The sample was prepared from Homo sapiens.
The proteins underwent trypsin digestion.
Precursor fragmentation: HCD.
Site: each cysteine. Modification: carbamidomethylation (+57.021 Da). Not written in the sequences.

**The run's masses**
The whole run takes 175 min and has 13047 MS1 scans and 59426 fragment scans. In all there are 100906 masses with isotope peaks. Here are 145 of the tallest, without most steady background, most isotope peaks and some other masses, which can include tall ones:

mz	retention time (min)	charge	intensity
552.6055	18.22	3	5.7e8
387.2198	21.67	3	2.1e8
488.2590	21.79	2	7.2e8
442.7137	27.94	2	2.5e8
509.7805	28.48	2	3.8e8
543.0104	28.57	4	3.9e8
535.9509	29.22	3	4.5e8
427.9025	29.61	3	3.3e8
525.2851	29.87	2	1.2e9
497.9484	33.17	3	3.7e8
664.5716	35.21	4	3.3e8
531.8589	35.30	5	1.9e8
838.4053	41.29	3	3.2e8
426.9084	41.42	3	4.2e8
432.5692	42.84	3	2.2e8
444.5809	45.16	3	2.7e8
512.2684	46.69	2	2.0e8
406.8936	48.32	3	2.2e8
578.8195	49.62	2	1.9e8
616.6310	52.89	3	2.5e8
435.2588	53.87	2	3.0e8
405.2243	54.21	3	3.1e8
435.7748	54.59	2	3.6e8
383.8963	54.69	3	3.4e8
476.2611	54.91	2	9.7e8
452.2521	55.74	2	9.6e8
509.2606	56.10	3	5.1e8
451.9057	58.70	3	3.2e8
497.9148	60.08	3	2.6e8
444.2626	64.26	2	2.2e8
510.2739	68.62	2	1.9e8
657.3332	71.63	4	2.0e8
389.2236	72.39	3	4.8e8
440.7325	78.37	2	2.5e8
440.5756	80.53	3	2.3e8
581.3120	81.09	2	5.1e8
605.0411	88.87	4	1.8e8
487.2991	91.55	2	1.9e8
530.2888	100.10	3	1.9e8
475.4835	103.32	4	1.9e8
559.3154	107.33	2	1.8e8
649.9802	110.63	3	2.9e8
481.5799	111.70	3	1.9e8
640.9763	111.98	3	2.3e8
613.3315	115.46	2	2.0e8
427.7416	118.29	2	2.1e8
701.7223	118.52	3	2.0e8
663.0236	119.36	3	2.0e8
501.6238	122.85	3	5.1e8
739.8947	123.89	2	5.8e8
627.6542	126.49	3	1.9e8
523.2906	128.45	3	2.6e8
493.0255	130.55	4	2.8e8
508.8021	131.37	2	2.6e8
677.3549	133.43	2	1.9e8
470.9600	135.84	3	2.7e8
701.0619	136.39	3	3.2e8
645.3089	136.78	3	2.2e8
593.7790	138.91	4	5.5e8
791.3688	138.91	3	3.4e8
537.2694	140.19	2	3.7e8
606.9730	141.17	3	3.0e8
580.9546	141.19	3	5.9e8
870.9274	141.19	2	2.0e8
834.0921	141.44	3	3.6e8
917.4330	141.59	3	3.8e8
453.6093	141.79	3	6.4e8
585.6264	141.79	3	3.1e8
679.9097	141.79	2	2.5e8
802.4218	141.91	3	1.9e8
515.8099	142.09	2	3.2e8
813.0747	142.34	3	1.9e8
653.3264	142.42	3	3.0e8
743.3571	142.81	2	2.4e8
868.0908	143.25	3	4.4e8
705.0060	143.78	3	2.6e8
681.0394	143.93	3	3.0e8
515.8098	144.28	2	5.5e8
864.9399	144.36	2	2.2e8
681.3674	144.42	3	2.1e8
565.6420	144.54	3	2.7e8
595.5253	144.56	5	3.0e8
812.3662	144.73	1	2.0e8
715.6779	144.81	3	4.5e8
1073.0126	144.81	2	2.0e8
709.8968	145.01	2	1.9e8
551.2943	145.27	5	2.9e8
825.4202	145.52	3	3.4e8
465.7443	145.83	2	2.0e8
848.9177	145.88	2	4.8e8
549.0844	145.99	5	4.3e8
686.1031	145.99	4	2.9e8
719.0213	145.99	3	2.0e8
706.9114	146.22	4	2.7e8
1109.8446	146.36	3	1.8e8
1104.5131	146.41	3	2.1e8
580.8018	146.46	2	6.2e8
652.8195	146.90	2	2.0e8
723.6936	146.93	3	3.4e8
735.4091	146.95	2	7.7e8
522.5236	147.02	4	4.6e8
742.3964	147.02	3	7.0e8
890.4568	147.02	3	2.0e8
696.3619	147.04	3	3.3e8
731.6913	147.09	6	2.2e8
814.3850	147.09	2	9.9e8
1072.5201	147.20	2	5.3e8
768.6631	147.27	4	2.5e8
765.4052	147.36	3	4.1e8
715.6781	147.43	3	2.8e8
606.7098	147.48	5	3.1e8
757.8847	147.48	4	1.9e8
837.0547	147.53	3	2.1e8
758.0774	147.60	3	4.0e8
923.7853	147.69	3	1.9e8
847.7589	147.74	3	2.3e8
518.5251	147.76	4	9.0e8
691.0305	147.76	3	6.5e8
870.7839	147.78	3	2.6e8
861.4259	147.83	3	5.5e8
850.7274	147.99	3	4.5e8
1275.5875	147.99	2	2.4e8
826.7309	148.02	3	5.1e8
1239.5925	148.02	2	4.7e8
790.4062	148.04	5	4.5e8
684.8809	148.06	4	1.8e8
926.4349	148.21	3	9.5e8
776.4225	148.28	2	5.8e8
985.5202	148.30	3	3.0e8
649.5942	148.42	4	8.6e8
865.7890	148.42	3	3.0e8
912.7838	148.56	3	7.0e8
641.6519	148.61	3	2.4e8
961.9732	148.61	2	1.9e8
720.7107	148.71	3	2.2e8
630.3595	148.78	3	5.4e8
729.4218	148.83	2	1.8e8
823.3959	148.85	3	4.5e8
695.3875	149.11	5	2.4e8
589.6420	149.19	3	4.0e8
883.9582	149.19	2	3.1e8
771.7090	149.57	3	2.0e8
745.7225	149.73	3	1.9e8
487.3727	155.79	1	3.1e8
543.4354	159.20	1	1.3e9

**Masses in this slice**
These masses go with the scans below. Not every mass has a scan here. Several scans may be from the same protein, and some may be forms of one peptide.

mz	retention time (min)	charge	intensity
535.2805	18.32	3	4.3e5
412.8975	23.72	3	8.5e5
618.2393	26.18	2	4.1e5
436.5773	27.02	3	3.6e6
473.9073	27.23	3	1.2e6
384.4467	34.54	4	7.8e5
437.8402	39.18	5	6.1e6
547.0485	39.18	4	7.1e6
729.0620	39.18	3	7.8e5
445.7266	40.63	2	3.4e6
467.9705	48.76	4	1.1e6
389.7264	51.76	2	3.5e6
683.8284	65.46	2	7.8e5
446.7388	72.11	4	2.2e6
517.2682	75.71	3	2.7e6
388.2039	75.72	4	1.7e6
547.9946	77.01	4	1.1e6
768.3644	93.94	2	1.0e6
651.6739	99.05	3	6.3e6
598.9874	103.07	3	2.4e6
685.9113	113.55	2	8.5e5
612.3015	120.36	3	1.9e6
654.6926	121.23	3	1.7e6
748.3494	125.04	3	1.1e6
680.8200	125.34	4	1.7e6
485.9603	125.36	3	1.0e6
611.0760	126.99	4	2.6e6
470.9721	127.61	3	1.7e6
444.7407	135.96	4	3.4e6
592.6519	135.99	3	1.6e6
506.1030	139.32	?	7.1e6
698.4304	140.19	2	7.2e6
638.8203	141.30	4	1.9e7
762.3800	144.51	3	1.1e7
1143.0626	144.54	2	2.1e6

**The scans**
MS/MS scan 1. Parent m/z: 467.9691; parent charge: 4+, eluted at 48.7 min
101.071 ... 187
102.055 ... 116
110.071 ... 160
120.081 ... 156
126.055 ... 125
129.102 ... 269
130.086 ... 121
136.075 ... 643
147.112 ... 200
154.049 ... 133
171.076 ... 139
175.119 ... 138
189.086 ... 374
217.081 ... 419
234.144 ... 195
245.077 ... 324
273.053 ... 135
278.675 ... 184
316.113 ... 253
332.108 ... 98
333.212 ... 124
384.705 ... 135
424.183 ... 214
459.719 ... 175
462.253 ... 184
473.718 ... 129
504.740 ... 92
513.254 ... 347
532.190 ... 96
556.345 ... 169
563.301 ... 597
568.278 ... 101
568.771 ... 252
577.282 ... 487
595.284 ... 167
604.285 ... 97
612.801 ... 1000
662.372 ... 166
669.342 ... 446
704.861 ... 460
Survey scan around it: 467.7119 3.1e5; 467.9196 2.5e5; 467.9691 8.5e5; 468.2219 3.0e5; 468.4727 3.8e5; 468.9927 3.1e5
Peptide call: SEDEALAQQENRHWR
Confidence: very high
Annotation: 101.071 (immonium Q); 102.055 (immonium E); 110.071 (immonium H); 175.119 (y1); 189.086 (a2); 217.081 (b2); 245.077 (internal ED); 316.113 (internal DEA); 332.108 (b3); 384.705 (y5²⁺); 504.740 (y7-NH3²⁺); 513.254 (y7²⁺); 532.190 (b5); 568.278 (y8-H2O²⁺); 568.771 (y8-NH3²⁺); 577.282 (y8²⁺); 604.285 (y9-NH3²⁺); 612.801 (y9²⁺); 669.342 (y10²⁺); 704.861 (y11²⁺)

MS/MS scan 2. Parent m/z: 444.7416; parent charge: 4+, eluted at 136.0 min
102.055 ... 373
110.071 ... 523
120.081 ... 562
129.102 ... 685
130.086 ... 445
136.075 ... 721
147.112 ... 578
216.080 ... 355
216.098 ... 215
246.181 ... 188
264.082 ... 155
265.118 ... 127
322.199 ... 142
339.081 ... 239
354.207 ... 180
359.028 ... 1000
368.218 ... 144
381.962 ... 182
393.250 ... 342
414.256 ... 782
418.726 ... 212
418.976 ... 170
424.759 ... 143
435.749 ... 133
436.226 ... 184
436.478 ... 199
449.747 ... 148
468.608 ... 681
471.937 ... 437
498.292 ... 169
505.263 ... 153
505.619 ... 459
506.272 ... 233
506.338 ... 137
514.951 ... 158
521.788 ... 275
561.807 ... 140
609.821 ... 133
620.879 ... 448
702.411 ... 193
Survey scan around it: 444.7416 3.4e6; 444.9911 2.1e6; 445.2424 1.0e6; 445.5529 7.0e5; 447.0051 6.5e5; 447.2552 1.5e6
Peptide call: NEEYGLRLASHIFVK
Confidence: very high
Annotation: 102.055 (immonium E); 110.071 (immonium H); 120.081 (immonium F); 129.102 (y1-H2O); 130.086 (y1-NH3); 136.075 (immonium Y); 147.112 (y1); 216.098 (a2); 246.181 (y2); 322.199 (y5²⁺); 393.250 (y3); 414.256 (y11³⁺); 468.608 (y12³⁺); 506.338 (y4); 620.879 (y11²⁺); 702.411 (y12²⁺)

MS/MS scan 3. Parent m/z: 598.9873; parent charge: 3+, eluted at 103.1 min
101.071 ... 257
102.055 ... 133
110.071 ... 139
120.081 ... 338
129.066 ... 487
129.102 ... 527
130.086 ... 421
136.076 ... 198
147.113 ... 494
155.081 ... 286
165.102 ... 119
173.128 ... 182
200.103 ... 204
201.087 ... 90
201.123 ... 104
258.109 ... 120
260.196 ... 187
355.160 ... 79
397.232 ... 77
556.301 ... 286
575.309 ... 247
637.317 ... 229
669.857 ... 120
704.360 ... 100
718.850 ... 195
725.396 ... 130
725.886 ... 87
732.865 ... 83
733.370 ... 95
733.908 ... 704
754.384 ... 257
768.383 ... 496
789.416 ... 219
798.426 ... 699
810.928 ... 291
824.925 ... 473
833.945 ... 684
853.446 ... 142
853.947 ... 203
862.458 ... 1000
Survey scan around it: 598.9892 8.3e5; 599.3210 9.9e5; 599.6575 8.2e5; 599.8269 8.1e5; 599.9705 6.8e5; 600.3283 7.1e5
Peptide call: AGAEGFVRVDRDYVLK
Confidence: very high
Annotation: 101.071 (a2); 102.055 (immonium E); 120.081 (immonium F); 129.066 (b2); 129.102 (y1-H2O); 130.086 (y1-NH3); 136.076 (immonium Y); 147.113 (y1); 200.103 (b3); 201.087 (internal AE); 258.109 (internal GAE); 260.196 (y2); 397.232 (y6²⁺); 556.301 (y14³⁺); 575.309 (y15³⁺); 637.317 (b12²⁺); 718.850 (b13²⁺); 725.396 (y12-NH3²⁺); 733.908 (y12²⁺); 768.383 (b14²⁺); 798.426 (y13²⁺); 824.925 (b15²⁺); 833.945 (y14²⁺); 853.446 (y15-H2O²⁺); 853.947 (y15-NH3²⁺); 862.458 (y15²⁺)

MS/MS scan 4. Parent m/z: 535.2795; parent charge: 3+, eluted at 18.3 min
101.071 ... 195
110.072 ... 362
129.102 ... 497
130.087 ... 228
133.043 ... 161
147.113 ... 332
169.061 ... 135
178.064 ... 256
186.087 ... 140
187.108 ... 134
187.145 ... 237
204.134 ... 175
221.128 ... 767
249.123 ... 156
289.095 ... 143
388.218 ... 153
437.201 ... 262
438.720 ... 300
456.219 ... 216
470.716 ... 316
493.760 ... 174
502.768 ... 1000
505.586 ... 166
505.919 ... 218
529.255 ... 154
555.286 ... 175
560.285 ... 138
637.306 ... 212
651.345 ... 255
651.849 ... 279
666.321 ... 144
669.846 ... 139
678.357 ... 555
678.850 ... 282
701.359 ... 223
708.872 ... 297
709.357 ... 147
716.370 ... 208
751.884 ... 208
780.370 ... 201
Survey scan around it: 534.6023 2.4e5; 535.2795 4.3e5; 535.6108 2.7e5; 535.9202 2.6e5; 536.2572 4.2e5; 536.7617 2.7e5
Peptide call: TFVRSQTTQVHDGK
Confidence: high
Annotation: 101.071 (immonium Q); 110.072 (immonium H); 129.102 (y1-H2O); 130.087 (y1-NH3); 147.113 (y1); 187.108 (y2-NH3); 204.134 (y2); 221.128 (a2); 249.123 (b2); 456.219 (y4); 555.286 (y5); 666.321 (y6-NH3); 669.846 (y12-NH3²⁺); 678.357 (y12²⁺); 751.884 (y13²⁺)

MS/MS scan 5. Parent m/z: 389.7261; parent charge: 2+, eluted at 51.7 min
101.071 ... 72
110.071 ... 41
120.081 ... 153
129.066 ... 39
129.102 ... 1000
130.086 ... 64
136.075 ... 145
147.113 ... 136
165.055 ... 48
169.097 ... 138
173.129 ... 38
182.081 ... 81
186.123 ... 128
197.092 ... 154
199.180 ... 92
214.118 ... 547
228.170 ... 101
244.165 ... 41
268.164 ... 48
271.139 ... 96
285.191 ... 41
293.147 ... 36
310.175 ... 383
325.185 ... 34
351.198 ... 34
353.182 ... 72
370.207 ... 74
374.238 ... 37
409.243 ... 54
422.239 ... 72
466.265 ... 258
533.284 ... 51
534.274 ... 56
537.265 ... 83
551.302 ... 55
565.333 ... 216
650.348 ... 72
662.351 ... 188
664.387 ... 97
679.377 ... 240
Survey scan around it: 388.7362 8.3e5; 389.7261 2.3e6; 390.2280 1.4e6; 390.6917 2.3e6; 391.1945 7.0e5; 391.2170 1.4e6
Peptide call: VNVGVKY
Confidence: very high
Annotation: 136.075 (immonium Y); 182.081 (y1); 186.123 (a2); 197.092 (b2-NH3); 214.118 (b2); 228.170 (internal VK); 271.139 (internal NVG); 285.191 (a3); 293.147 (y2-NH3); 310.175 (y2); 353.182 (b4-NH3); 370.207 (b4); 409.243 (y3); 466.265 (y4); 565.333 (y5); 662.351 (y6-NH3); 679.377 (y6)

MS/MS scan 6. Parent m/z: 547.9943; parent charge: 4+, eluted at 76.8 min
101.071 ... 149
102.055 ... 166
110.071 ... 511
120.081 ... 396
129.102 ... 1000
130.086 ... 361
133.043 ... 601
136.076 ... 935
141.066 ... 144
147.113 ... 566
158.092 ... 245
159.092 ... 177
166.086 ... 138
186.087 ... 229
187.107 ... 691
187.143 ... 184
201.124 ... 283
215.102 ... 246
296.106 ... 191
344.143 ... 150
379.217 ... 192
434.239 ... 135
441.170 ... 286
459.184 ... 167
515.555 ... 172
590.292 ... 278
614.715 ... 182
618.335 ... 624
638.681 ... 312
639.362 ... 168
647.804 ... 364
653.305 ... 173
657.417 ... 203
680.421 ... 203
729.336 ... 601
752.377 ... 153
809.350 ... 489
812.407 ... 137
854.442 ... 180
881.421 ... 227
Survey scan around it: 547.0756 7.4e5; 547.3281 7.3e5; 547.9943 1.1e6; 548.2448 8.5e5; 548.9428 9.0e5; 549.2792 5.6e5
Peptide call: NADGTICYDSTHYKETWK
Confidence: very high
Annotation: 102.055 (immonium E); 110.071 (immonium H); 129.102 (y1-H2O); 130.086 (y1-NH3); 133.043 (immonium C(cam)); 136.076 (immonium Y); 147.113 (y1); 158.092 (a2); 159.092 (immonium W); 186.087 (b2); 434.239 (y3); 441.170 (b5-H2O); 459.184 (b5); 590.292 (y9²⁺); 647.804 (y10²⁺); 729.336 (y11²⁺); 809.350 (y12²⁺); 854.442 (y6)

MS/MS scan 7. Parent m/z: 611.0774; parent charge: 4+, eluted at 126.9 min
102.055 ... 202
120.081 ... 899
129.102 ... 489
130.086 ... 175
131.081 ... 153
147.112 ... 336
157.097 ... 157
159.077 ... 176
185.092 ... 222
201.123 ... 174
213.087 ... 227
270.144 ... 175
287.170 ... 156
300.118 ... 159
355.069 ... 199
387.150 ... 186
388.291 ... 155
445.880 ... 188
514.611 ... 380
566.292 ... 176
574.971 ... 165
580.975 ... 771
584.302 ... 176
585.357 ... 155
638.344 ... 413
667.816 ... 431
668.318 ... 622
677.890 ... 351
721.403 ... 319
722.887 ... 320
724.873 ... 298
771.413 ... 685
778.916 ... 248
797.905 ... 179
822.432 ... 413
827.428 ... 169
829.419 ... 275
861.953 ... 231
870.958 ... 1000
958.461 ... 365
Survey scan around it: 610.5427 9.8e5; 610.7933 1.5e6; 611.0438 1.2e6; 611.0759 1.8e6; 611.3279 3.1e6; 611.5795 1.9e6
Peptide call: GTGVVTSVPSDSPDDIAALRDLKK
Confidence: high
Annotation: 129.102 (y1-H2O); 130.086 (y1-NH3); 131.081 (a2); 147.112 (y1); 159.077 (b2); 300.118 (internal PSD); 387.150 (internal PSDS); 388.291 (y3); 580.975 (y16³⁺); 584.302 (b7-H2O); 677.890 (y12²⁺); 721.403 (y13²⁺); 778.916 (y14²⁺); 822.432 (y15²⁺); 861.953 (y16-H2O²⁺); 870.958 (y16²⁺)

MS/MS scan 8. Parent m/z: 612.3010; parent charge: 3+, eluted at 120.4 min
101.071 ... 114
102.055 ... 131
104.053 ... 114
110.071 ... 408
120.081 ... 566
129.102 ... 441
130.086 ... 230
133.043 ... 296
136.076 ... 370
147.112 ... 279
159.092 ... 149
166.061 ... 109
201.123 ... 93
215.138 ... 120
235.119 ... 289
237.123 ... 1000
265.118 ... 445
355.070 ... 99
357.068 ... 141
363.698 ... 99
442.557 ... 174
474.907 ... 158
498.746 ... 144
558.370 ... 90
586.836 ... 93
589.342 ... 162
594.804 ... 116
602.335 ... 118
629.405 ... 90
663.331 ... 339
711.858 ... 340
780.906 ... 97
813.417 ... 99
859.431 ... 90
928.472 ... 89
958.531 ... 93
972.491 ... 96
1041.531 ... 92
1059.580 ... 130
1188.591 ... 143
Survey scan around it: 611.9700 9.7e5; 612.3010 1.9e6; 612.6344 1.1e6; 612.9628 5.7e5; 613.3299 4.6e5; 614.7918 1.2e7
Peptide call: GGCCEVITEEAAAALRK
Confidence: high
Annotation: 102.055 (immonium E); 129.102 (y1-H2O); 130.086 (y1-NH3); 133.043 (immonium C(cam)); 147.112 (y1); 558.370 (y5); 586.836 (y11²⁺); 629.405 (y6); 780.906 (y14²⁺); 958.531 (y9); 1059.580 (y10)

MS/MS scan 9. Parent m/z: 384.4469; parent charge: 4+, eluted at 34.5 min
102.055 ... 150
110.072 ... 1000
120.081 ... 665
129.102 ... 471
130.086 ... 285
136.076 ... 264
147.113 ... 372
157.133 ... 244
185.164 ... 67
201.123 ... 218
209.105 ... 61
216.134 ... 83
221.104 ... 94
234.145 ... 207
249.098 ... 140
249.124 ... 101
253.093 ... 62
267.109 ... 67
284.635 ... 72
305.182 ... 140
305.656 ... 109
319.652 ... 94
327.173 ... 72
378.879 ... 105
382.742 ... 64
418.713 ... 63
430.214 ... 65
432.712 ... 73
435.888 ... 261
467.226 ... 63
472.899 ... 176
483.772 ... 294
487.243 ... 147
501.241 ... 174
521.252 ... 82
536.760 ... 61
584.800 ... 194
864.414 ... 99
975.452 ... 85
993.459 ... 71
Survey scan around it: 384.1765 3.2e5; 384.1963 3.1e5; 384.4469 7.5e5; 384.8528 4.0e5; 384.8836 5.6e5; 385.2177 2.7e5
Peptide call: VEHYRIMYHASK as its M+1 isotope
Confidence: high
Annotation: 102.055 (immonium E); 110.072 (immonium H); 129.102 (y1-H2O); 130.086 (y1-NH3); 136.076 (immonium Y); 147.113 (y1); 201.123 (a2); 209.105 (internal HA); 216.134 (y2-H2O); 234.145 (y2); 249.098 (internal EH-H2O); 267.109 (internal EH); 305.182 (y3); 435.888 (y10³⁺); 584.800 (y9²⁺)

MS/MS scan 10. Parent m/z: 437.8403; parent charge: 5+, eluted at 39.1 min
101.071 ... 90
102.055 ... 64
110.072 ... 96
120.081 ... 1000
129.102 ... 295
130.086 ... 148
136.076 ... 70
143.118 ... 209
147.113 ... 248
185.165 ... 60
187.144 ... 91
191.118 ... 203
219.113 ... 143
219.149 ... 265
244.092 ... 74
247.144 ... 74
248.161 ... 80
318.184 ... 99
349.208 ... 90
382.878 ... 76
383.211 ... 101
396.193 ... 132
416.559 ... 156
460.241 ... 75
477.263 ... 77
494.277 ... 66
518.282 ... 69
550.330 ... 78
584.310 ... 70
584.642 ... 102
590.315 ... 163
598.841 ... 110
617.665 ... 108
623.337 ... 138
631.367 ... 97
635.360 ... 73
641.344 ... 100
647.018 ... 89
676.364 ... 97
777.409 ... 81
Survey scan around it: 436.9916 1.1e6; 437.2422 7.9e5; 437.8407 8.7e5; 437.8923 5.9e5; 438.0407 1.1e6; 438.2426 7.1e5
Peptide call: VFAVSHGRESKPLTAQQTTK
Confidence: very high
Annotation: 101.071 (immonium Q); 102.055 (immonium E); 110.072 (immonium H); 120.081 (immonium F); 129.102 (y1-H2O); 130.086 (y1-NH3); 147.113 (y1); 191.118 (internal FA-CO); 219.113 (internal FA); 219.149 (a2); 247.144 (b2); 248.161 (y2); 318.184 (b3); 349.208 (y3); 460.241 (y4-NH3); 477.263 (y4); 494.277 (y9²⁺); 590.315 (y16³⁺); 623.337 (y17³⁺); 641.344 (b6); 647.018 (y18³⁺); 676.364 (y6); 777.409 (y7)

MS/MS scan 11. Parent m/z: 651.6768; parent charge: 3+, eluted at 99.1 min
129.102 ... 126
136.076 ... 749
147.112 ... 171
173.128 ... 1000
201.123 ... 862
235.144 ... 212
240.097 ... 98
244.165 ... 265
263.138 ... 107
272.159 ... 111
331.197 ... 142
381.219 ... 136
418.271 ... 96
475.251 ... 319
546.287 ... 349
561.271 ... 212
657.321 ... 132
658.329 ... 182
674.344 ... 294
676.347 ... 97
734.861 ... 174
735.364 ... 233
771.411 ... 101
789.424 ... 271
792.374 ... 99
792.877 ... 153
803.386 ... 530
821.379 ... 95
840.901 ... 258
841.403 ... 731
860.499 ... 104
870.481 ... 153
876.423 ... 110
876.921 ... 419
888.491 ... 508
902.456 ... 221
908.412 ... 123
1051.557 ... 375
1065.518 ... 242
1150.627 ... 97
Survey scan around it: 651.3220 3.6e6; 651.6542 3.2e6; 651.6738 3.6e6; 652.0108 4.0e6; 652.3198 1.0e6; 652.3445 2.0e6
Peptide call: EYVRQLVYVEQAGSSPK
Confidence: high
Annotation: 129.102 (y1-H2O); 136.076 (immonium Y); 147.112 (y1); 235.144 (internal YV-CO); 244.165 (y2); 263.138 (internal YV); 331.197 (y3); 475.251 (y5); 546.287 (y6); 657.321 (y7-NH3); 658.329 (b5-H2O); 674.344 (y7); 771.411 (b6-H2O); 789.424 (b6); 803.386 (y8); 860.499 (a7); 870.481 (b7-H2O); 888.491 (b7); 902.456 (y9); 1051.557 (b8); 1065.518 (y10); 1150.627 (b9)

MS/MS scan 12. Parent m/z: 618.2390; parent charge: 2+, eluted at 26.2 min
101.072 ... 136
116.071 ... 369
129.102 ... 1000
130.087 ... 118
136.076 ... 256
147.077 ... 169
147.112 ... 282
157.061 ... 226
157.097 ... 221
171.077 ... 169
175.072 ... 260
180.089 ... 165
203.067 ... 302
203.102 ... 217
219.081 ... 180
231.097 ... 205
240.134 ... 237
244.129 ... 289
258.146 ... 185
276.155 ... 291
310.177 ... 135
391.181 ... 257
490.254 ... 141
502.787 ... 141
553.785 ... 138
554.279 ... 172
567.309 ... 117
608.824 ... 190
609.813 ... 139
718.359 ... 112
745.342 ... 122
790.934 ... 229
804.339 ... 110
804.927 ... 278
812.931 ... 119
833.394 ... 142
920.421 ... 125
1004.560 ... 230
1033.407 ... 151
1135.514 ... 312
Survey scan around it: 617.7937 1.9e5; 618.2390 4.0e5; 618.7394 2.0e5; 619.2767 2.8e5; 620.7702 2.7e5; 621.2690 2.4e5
Peptide call: SDDNSYDEKY
Confidence: low
Annotation: 136.076 (immonium Y); 175.072 (a2); 203.067 (b2); 310.177 (y2); 804.339 (y6); 1033.407 (y8)

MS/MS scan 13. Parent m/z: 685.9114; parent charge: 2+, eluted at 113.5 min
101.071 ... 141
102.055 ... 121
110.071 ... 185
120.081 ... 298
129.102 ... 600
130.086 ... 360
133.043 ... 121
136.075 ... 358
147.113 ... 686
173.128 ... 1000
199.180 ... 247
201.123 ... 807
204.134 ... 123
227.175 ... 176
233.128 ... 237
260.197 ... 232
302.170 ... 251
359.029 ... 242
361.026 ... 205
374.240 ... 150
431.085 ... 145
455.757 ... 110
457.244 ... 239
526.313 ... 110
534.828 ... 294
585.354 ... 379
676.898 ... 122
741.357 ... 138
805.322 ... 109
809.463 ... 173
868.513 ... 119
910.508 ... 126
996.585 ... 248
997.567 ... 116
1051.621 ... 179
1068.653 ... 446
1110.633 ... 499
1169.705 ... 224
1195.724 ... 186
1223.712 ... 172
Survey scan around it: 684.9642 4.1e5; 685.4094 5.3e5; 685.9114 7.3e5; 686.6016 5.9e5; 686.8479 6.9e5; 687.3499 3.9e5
Peptide call: SITPSRILQNIK as its M+1 isotope
Confidence: very high
Annotation: 101.071 (immonium Q); 129.102 (y1-H2O); 130.086 (y1-NH3); 147.113 (y1); 173.128 (a2); 199.180 (internal IL-CO); 201.123 (b2); 227.175 (internal IL); 260.197 (y2); 302.170 (b3); 374.240 (y3); 526.313 (y9-NH3²⁺); 534.828 (y9²⁺); 585.354 (y10²⁺); 676.898 (prec-NH3²⁺); 996.585 (b9); 1051.621 (y9-NH3); 1068.653 (y9); 1110.633 (b10); 1169.705 (y10); 1223.712 (b11)

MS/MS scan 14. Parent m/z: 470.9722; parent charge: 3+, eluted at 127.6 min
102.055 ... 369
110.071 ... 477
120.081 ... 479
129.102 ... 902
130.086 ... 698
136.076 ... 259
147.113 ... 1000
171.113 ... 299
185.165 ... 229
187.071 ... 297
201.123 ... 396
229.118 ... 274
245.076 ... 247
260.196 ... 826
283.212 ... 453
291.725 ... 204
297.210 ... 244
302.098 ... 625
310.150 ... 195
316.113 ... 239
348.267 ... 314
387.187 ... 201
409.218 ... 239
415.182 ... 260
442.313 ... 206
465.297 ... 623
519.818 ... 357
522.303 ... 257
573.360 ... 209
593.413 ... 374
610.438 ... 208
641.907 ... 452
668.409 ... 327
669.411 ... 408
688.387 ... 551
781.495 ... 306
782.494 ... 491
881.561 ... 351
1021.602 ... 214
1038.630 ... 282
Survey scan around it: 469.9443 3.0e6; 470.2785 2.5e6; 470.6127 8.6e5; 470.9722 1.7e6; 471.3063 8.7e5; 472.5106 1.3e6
Peptide call: KVRLLIDEAILK
Confidence: very high
Annotation: 102.055 (immonium E); 129.102 (y1-H2O); 130.086 (y1-NH3); 147.113 (y1); 260.196 (y2); 297.210 (b5-NH3²⁺); 316.113 (internal DEA); 465.297 (prec-NH3³⁺); 519.818 (b9²⁺); 573.360 (y5); 593.413 (b5-NH3); 610.438 (b5); 641.907 (y11²⁺); 688.387 (y6); 1021.602 (b9-NH3); 1038.630 (b9)

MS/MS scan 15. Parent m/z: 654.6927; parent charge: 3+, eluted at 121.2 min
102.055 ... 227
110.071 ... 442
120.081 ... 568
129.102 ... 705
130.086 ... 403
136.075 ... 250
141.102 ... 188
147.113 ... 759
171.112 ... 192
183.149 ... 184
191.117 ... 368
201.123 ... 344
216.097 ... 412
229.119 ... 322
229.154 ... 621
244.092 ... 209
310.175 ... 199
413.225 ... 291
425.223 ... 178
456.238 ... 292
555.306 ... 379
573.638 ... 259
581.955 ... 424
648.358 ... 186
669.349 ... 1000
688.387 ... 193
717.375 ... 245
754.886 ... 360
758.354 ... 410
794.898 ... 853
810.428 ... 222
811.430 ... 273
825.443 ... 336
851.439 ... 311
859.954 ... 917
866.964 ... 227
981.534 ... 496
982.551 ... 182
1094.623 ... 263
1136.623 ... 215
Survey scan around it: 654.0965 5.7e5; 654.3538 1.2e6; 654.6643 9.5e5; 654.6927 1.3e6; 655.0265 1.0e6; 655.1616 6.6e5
Peptide call: TTPPTTATPIRHRPRPY
Confidence: moderate
Annotation: 110.071 (immonium H); 136.075 (immonium Y); 413.225 (y6²⁺); 688.387 (y5); 825.443 (y6); 981.534 (prec²⁺); 1094.623 (y8)

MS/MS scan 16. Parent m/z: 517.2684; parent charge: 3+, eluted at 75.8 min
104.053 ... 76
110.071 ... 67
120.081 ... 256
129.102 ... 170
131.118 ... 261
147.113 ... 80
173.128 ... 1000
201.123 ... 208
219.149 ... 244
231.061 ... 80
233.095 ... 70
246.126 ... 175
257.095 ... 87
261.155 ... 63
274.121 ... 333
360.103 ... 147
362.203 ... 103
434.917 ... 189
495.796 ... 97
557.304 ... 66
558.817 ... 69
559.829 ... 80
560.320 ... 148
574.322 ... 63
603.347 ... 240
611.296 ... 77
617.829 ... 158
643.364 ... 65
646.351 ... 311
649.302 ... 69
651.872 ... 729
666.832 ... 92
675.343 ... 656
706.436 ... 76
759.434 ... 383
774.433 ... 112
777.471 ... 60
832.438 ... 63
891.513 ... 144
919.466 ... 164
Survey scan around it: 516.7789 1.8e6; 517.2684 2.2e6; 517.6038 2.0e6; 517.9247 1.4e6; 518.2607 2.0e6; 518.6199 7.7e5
Peptide call: SLDDEVNAFKQRK
Confidence: very high
Annotation: 120.081 (immonium F); 129.102 (y1-H2O); 147.113 (y1); 173.128 (a2); 201.123 (b2); 360.103 (internal DDE); 495.796 (y8²⁺); 560.320 (y9²⁺); 617.829 (y10²⁺); 666.832 (y11-NH3²⁺); 675.343 (y11²⁺); 706.436 (y5); 777.471 (y6); 891.513 (y7)

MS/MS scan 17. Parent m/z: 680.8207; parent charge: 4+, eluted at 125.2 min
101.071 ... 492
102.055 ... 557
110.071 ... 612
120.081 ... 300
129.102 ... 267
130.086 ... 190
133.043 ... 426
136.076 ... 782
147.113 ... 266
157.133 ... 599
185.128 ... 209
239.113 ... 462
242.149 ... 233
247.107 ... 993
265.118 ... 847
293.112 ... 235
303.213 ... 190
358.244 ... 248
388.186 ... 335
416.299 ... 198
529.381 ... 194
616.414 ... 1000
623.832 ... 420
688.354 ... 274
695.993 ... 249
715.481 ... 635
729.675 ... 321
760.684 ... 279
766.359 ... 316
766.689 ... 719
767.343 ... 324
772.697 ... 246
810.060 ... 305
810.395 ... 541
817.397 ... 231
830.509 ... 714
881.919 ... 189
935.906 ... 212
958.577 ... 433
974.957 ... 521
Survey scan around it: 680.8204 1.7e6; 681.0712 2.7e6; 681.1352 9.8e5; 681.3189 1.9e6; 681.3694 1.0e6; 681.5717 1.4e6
Peptide call: EYLQTHWEEEECQQDVSLLRK
Confidence: very high
Annotation: 101.071 (immonium Q); 102.055 (a1); 110.071 (immonium H); 129.102 (y1-H2O); 130.086 (y1-NH3); 133.043 (immonium C(cam)); 136.076 (immonium Y); 147.113 (y1); 239.113 (internal TH); 242.149 (internal LQ); 265.118 (a2); 293.112 (b2); 303.213 (y2); 358.244 (y6²⁺); 388.186 (b3-H2O); 416.299 (y3); 529.381 (y4); 616.414 (y5); 623.832 (y10²⁺); 688.354 (y11²⁺); 695.993 (y16³⁺); 715.481 (y6); 729.675 (y17³⁺); 810.060 (y19³⁺); 810.395 (y19³⁺ M+1); 817.397 (y13²⁺); 830.509 (y7); 881.919 (y14²⁺); 974.957 (y15²⁺)

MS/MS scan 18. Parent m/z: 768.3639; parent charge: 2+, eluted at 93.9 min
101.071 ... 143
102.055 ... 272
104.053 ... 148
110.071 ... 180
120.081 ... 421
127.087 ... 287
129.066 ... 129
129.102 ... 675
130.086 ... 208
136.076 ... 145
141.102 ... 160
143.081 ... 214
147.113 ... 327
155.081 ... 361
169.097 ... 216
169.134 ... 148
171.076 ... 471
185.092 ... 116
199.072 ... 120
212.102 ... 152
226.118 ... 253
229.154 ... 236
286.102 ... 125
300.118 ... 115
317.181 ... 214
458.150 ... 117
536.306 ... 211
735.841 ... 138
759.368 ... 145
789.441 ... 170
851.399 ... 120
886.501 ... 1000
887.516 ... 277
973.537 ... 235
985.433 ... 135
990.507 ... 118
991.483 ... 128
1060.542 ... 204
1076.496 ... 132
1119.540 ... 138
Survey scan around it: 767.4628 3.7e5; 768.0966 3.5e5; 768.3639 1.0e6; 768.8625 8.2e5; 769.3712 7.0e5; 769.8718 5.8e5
Peptide call: EDSGSSSPPGVFLEK
Confidence: high
Annotation: 102.055 (a1); 120.081 (immonium F); 129.102 (y1-H2O); 130.086 (y1-NH3); 147.113 (y1); 458.150 (b5-H2O); 536.306 (y4); 759.368 (prec-H2O²⁺); 789.441 (y7); 886.501 (y8); 973.537 (y9)

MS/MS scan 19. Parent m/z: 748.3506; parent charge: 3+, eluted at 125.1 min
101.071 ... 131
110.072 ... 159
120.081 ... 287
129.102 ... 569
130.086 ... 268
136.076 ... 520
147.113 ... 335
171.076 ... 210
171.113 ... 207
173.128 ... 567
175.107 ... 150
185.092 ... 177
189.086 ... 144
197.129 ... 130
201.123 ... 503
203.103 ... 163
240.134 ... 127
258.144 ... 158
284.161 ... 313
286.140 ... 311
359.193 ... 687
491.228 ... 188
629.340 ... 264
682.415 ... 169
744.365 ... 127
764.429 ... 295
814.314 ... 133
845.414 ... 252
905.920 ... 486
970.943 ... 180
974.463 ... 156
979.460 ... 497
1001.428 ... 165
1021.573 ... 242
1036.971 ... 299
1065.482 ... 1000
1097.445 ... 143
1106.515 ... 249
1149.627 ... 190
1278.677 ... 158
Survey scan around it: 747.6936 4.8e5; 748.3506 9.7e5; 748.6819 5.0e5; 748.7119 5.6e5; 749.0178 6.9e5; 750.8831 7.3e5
Peptide call: IGDFGMTRDIYETDYYRK
Confidence: very high
Annotation: 120.081 (immonium F); 129.102 (y1-H2O); 130.086 (y1-NH3); 136.076 (immonium Y); 147.113 (y1); 171.113 (b2); 258.144 (a3); 286.140 (b3); 629.340 (y4); 744.365 (y5); 845.414 (y6); 905.920 (y14²⁺); 970.943 (y15-NH3²⁺); 974.463 (y7); 979.460 (y15²⁺); 1036.971 (y16²⁺); 1065.482 (y17²⁺)

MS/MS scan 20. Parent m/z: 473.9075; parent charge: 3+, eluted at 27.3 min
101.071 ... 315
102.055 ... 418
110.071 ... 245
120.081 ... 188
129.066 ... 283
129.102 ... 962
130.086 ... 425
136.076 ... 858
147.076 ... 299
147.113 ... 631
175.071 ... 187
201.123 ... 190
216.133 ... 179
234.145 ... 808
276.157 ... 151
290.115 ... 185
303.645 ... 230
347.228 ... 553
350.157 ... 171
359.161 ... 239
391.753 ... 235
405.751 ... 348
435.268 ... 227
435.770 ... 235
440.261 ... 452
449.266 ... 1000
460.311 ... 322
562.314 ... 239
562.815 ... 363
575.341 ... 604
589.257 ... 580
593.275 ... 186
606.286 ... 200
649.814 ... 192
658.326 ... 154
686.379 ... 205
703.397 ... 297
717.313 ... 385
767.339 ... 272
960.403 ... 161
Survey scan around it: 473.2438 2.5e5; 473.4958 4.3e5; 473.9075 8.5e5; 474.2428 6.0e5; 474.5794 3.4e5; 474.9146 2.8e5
Peptide call: SSREEQQDILSK
Confidence: very high
Annotation: 101.071 (immonium Q); 102.055 (immonium E); 129.102 (y1-H2O); 130.086 (y1-NH3); 147.076 (a2); 147.113 (y1); 175.071 (b2); 201.123 (internal LS); 216.133 (y2-H2O); 234.145 (y2); 347.228 (y3); 350.157 (b6-H2O²⁺); 359.161 (b6²⁺); 460.311 (y4); 575.341 (y5); 589.257 (b5); 658.326 (y11-NH3²⁺); 703.397 (y6); 717.313 (b6); 960.403 (b8)

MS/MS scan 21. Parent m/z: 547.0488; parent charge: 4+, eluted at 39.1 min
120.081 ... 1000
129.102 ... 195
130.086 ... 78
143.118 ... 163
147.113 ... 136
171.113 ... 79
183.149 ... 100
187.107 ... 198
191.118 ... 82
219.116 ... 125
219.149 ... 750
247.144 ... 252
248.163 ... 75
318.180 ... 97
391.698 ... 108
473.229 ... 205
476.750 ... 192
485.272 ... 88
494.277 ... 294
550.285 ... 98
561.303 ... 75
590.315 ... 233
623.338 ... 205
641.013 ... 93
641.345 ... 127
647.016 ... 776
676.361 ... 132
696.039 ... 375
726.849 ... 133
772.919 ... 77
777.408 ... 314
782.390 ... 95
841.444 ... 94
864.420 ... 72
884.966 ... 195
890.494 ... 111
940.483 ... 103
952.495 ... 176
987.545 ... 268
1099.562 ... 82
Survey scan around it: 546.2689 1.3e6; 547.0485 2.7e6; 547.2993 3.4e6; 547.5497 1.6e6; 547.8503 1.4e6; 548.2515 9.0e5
Same neutral mass as scan 10, at another charge and at about the same time. Shared peaks include that scan's y1, y2, y6, y7, y9²⁺, y16³⁺, y17³⁺ and y18³⁺.
Peptide call: VFAVSHGRESKPLTAQQTTK
Confidence: very high
Annotation: 120.081 (immonium F); 129.102 (y1-H2O); 130.086 (y1-NH3); 143.118 (internal AV-CO); 147.113 (y1); 171.113 (internal AV); 187.107 (internal VS); 219.149 (a2); 247.144 (b2); 248.163 (y2); 318.180 (b3); 485.272 (y9-H2O²⁺); 494.277 (y9²⁺); 561.303 (y15³⁺); 590.315 (y16³⁺); 623.338 (y17³⁺); 641.345 (b6); 647.016 (y18³⁺); 676.361 (y6); 696.039 (y19³⁺); 772.919 (y14²⁺); 777.408 (y7); 841.444 (y15²⁺); 884.966 (y16²⁺); 890.494 (y8); 987.545 (y9)

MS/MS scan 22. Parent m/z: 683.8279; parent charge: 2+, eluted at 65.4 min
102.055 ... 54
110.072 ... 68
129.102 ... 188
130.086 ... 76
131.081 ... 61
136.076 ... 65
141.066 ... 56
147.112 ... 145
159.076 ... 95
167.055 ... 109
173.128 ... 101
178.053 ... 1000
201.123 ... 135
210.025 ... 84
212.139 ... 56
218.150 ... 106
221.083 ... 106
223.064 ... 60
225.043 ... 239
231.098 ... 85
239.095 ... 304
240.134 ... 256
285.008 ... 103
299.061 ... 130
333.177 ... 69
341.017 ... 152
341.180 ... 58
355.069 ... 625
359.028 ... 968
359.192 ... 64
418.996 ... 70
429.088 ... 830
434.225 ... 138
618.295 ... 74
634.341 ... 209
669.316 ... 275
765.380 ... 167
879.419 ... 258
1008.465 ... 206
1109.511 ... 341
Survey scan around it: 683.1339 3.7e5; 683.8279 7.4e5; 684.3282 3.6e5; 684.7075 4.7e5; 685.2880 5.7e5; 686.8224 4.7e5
Peptide call: GTVTENMSLTDAK
Confidence: very high
Annotation: 102.055 (immonium E); 129.102 (y1-H2O); 130.086 (y1-NH3); 131.081 (a2); 141.066 (b2-H2O); 147.112 (y1); 159.076 (b2); 201.123 (y2-NH3); 218.150 (y2); 240.134 (b3-H2O); 333.177 (y3); 341.180 (b4-H2O); 359.192 (b4); 434.225 (y4); 634.341 (y6); 765.380 (y7); 879.419 (y8); 1008.465 (y9); 1109.511 (y10)

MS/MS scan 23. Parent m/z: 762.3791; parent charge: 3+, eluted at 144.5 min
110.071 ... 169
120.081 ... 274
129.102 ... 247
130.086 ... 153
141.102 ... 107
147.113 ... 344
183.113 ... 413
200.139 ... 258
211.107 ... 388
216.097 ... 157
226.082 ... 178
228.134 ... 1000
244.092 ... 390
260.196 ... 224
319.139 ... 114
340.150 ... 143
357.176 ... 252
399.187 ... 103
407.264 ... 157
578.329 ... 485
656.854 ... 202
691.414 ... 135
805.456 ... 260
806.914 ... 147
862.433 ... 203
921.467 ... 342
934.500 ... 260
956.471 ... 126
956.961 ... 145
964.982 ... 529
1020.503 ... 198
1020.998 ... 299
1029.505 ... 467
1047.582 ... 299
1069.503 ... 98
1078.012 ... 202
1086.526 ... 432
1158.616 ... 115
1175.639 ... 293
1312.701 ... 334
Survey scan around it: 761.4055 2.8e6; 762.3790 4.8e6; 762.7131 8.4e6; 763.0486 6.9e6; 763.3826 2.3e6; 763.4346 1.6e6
Peptide call: INESTQNWHQLENIGNFIK
Confidence: very high
Annotation: 110.071 (immonium H); 120.081 (immonium F); 129.102 (y1-H2O); 130.086 (y1-NH3); 147.113 (y1); 200.139 (a2); 211.107 (b2-NH3); 216.097 (internal NE-CO); 226.082 (internal NE-H2O); 228.134 (b2); 244.092 (internal NE); 260.196 (y2); 319.139 (internal GNF); 340.150 (b3-NH3); 357.176 (b3); 407.264 (y3); 578.329 (y5); 656.854 (y11²⁺); 691.414 (y6); 805.456 (y7); 806.914 (y13²⁺); 862.433 (y14-NH3²⁺); 921.467 (y15²⁺); 934.500 (y8); 956.471 (y16-NH3²⁺); 964.982 (y16²⁺); 1020.503 (y17-H2O²⁺); 1020.998 (y17-NH3²⁺); 1029.505 (y17²⁺); 1047.582 (y9); 1078.012 (y18-NH3²⁺); 1086.526 (y18²⁺); 1158.616 (y10-NH3); 1175.639 (y10); 1312.701 (y11)

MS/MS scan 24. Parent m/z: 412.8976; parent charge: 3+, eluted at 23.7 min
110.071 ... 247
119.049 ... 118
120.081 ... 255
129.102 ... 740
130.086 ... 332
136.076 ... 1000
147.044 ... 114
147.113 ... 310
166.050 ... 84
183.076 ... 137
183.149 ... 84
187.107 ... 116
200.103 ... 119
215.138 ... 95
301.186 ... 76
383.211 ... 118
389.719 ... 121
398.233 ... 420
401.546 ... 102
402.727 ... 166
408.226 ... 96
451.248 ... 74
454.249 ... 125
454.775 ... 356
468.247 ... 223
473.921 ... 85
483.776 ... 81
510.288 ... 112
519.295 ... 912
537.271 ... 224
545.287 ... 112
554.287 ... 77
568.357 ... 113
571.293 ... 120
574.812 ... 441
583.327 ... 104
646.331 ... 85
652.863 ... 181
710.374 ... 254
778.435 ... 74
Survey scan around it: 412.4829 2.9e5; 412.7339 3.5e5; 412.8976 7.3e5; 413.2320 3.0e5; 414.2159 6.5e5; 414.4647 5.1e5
Peptide call: AQELPARAGRPA
Confidence: high
Annotation: 183.076 (b2-NH3); 187.107 (y2); 200.103 (b2); 389.719 (y8-NH3²⁺); 398.233 (y8²⁺); 454.775 (y9²⁺); 468.247 (internal QELP); 510.288 (y10-H2O²⁺); 519.295 (y10²⁺); 574.812 (y11-NH3²⁺); 583.327 (y11²⁺); 778.435 (y8-NH3)

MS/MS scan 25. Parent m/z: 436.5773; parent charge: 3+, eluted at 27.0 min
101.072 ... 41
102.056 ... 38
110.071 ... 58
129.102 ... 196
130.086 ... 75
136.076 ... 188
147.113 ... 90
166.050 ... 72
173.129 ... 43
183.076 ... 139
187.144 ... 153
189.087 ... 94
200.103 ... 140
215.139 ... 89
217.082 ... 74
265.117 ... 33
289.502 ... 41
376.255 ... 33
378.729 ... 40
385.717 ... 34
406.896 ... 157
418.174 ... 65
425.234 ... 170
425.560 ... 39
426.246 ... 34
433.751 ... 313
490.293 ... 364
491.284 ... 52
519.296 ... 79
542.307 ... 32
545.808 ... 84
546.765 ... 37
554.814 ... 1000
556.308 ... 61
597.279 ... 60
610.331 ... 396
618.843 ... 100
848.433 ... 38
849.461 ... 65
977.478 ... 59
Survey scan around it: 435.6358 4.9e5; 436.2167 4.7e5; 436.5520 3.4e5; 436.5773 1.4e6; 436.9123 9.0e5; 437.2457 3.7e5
Against scan 24, this peptide measures about 71.04 Da heavier. Recurring here: that scan's b2. Shifted by that mass, divided by the ion's charge: scan 24's y8²⁺ to 433.751 (y9²⁺ here), y9²⁺ to 490.293 (y10²⁺ here), y10²⁺ to 554.814 (y11²⁺ here), y11²⁺ to 618.843 (y12²⁺ here).
Peptide call: AQELPARAGRPAA
Confidence: very high
Annotation: 101.072 (immonium Q); 102.056 (immonium E); 183.076 (b2-NH3); 200.103 (b2); 425.234 (y9-NH3²⁺); 433.751 (y9²⁺); 490.293 (y10²⁺); 542.307 (y6); 545.808 (y11-H2O²⁺); 554.814 (y11²⁺); 618.843 (y12²⁺); 849.461 (y9-NH3)

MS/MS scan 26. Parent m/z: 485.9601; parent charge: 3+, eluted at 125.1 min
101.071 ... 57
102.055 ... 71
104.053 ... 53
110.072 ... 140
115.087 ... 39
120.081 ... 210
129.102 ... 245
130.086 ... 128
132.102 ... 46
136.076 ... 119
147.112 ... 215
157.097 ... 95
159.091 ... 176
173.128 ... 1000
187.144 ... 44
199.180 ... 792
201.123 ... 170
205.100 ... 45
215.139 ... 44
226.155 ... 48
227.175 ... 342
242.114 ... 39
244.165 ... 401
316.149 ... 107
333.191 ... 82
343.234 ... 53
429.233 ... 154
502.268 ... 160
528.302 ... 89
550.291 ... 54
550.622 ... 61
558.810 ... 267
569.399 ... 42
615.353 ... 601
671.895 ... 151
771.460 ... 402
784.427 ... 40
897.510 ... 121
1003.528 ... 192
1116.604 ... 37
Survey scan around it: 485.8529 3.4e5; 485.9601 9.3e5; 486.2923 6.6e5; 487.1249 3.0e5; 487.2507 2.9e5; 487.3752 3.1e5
Peptide call: LLLITSRTPQWK
Confidence: very high
Annotation: 101.071 (immonium Q); 129.102 (y1-H2O); 130.086 (y1-NH3); 147.112 (y1); 159.091 (immonium W); 187.144 (internal IT-CO); 199.180 (a2); 215.139 (internal IT); 227.175 (b2); 333.191 (y2); 502.268 (y8²⁺); 550.291 (y9-NH3²⁺); 558.810 (y9²⁺); 615.353 (y10²⁺); 671.895 (y11²⁺); 1003.528 (y8); 1116.604 (y9)

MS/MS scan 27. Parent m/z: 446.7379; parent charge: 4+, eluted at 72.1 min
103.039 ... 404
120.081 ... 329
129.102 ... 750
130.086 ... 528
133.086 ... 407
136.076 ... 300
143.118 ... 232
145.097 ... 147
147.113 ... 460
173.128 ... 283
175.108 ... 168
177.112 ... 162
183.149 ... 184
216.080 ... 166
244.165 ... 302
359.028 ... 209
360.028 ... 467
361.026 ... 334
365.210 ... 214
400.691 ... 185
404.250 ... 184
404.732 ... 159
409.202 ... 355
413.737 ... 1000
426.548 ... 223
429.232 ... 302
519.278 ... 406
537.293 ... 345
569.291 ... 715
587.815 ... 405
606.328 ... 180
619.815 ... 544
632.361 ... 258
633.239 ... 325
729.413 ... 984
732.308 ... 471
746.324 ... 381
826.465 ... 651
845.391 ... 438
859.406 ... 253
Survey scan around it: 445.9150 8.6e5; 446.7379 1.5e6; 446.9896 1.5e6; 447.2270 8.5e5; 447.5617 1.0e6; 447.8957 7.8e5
Peptide call: VCRDNSILPPLDKEK
Confidence: very high
Annotation: 129.102 (y1-H2O); 130.086 (y1-NH3); 147.113 (y1); 365.210 (y6²⁺); 404.250 (y3); 404.732 (y7-H2O²⁺); 413.737 (y7²⁺); 519.278 (y4); 632.361 (y5); 729.413 (y6); 732.308 (b6); 826.465 (y7); 845.391 (b7)

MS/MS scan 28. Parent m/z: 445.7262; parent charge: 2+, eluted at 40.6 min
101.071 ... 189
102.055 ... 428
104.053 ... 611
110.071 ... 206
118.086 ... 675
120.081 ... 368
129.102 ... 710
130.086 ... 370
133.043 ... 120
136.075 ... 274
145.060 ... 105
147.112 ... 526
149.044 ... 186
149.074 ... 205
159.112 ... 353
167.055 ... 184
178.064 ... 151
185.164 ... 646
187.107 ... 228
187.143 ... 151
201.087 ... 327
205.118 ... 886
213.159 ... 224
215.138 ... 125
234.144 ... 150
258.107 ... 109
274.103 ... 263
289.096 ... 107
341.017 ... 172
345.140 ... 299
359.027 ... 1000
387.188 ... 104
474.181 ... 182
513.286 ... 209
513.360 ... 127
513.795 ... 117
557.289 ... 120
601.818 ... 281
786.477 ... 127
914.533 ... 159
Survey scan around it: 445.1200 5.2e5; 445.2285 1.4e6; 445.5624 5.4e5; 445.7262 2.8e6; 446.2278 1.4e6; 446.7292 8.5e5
Peptide call: (+42.01)-AETEALSK
Confidence: high
Annotation: 102.055 (immonium E); 129.102 (y1-H2O); 130.086 (y1-NH3); 147.112 (y1); 234.144 (y2)

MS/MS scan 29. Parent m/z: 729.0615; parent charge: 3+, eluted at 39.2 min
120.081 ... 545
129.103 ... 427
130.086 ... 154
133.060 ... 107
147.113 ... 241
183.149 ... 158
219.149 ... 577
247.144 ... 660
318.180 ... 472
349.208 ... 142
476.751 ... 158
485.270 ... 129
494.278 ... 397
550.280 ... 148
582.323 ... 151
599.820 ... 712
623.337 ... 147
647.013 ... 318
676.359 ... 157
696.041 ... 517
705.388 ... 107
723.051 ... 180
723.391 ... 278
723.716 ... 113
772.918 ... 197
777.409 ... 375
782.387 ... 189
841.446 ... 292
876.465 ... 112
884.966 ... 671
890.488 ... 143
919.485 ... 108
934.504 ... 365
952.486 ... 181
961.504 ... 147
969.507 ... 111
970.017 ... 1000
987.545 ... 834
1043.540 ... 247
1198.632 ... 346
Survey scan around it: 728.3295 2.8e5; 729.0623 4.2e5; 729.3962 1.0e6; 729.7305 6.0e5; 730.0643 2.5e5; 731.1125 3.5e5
The same neutral mass as scan 10, at another charge and at about the same time. Recurring here: that scan's b2, b3, y1, y3, y6, y7, y9²⁺ and y18³⁺.
Peptide call: VFAVSHGRESKPLTAQQTTK
Confidence: very high
Annotation: 120.081 (immonium F); 129.103 (y1-H2O); 130.086 (y1-NH3); 147.113 (y1); 219.149 (a2); 247.144 (b2); 318.180 (b3); 349.208 (y3); 485.270 (y9-H2O²⁺); 494.278 (y9²⁺); 599.820 (b11²⁺); 623.337 (b6-H2O); 647.013 (y18³⁺); 676.359 (y6); 696.041 (y19³⁺); 723.051 (prec-H2O³⁺); 723.391 (prec-NH3³⁺); 772.918 (y14²⁺); 777.409 (y7); 841.446 (y15²⁺); 876.465 (y16-NH3²⁺); 884.966 (y16²⁺); 890.488 (y8); 934.504 (y17²⁺); 961.504 (y18-NH3²⁺); 969.507 (b18²⁺); 970.017 (y18²⁺); 987.545 (y9); 1043.540 (y19²⁺); 1198.632 (b11)

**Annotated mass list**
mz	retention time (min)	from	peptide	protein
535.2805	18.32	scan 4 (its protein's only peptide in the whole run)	TFVRSQTTQVHDGK	UNC13B (rests on one peptide)
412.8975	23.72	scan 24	AQELPARAGRPA	ARHGAP39
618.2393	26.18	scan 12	SDDNSYDEKY (uncertain)	SARS1, if the peptide is right
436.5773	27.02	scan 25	AQELPARAGRPAA	ARHGAP39
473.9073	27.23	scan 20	SSREEQQDILSK	GAK
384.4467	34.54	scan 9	VEHYRIMYHASK as its M+1 isotope	CSK
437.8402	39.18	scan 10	VFAVSHGRESKPLTAQQTTK	FN1
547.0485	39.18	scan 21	VFAVSHGRESKPLTAQQTTK	FN1
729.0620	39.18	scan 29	VFAVSHGRESKPLTAQQTTK	FN1
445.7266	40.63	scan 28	(+42.01)-AETEALSK	HTATIP2
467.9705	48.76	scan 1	SEDEALAQQENRHWR	ARHGAP39
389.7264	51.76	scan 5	VNVGVKY	CNN1
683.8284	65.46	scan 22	GTVTENMSLTDAK	TJP1
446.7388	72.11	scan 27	VCRDNSILPPLDKEK	TJP1
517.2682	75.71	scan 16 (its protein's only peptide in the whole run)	SLDDEVNAFKQRK	SEPTIN6 (rests on one peptide)
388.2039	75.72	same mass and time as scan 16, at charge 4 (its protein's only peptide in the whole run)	SLDDEVNAFKQRK	SEPTIN6 (rests on one peptide)
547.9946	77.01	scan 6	NADGTICYDSTHYKETWK	AKR1A1
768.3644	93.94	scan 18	EDSGSSSPPGVFLEK	ARHGAP39
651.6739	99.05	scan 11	EYVRQLVYVEQAGSSPK	ARHGAP39
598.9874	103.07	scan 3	AGAEGFVRVDRDYVLK	HTATIP2
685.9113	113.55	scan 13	SITPSRILQNIK as its M+1 isotope	AKR1A1
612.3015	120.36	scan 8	GGCCEVITEEAAAALRK	HECTD4
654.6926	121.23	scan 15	TTPPTTATPIRHRPRPY (uncertain)	FN1, if the peptide is right
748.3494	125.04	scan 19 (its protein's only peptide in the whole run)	IGDFGMTRDIYETDYYRK	INSR (or a close relative) (rests on one peptide)
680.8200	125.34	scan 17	EYLQTHWEEEECQQDVSLLRK	ENOPH1
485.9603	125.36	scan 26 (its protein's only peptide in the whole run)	LLLITSRTPQWK	KBTBD6 (rests on one peptide)
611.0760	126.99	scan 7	GTGVVTSVPSDSPDDIAALRDLKK	LARS1
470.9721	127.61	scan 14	KVRLLIDEAILK	SARS1
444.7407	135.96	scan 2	NEEYGLRLASHIFVK	TJP1
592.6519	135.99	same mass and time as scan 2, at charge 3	NEEYGLRLASHIFVK	TJP1
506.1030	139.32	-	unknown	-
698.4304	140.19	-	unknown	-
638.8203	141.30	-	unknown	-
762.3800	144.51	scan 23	INESTQNWHQLENIGNFIK	CNN1
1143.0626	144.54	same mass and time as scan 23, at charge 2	INESTQNWHQLENIGNFIK	CNN1

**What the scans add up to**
- Scans 1, 11, 18, 24 and 25: 5 peptides of Rho GTPase-activating protein 39 (ARHGAP39, Q9C0H5). These scans cover residues 149-161, 167-181, 393-409 and 604-618 of its 1083 residues.
- Scans 2, 22 and 27: 3 peptides of Tight junction protein 1 (TJP1, Q07157). These scans cover residues 195-209, 234-246 and 1675-1689 of its 1748 residues.
- Scans 3 and 28: 2 peptides of Protein HTATIP2 (HTATIP2, Q9BUP3). These scans cover residues 2-9 and 99-114 of its 242 residues.
- Scans 5 and 23: 2 peptides of Calponin-1 (CNN1, P51911). These scans cover residues 75-93 and 138-144 of its 297 residues.
- Scans 6 and 13: 2 peptides of Aldo-keto reductase family 1 member A1 (AKR1A1, P14550). These scans cover residues 128-145 and 264-275 of its 325 residues.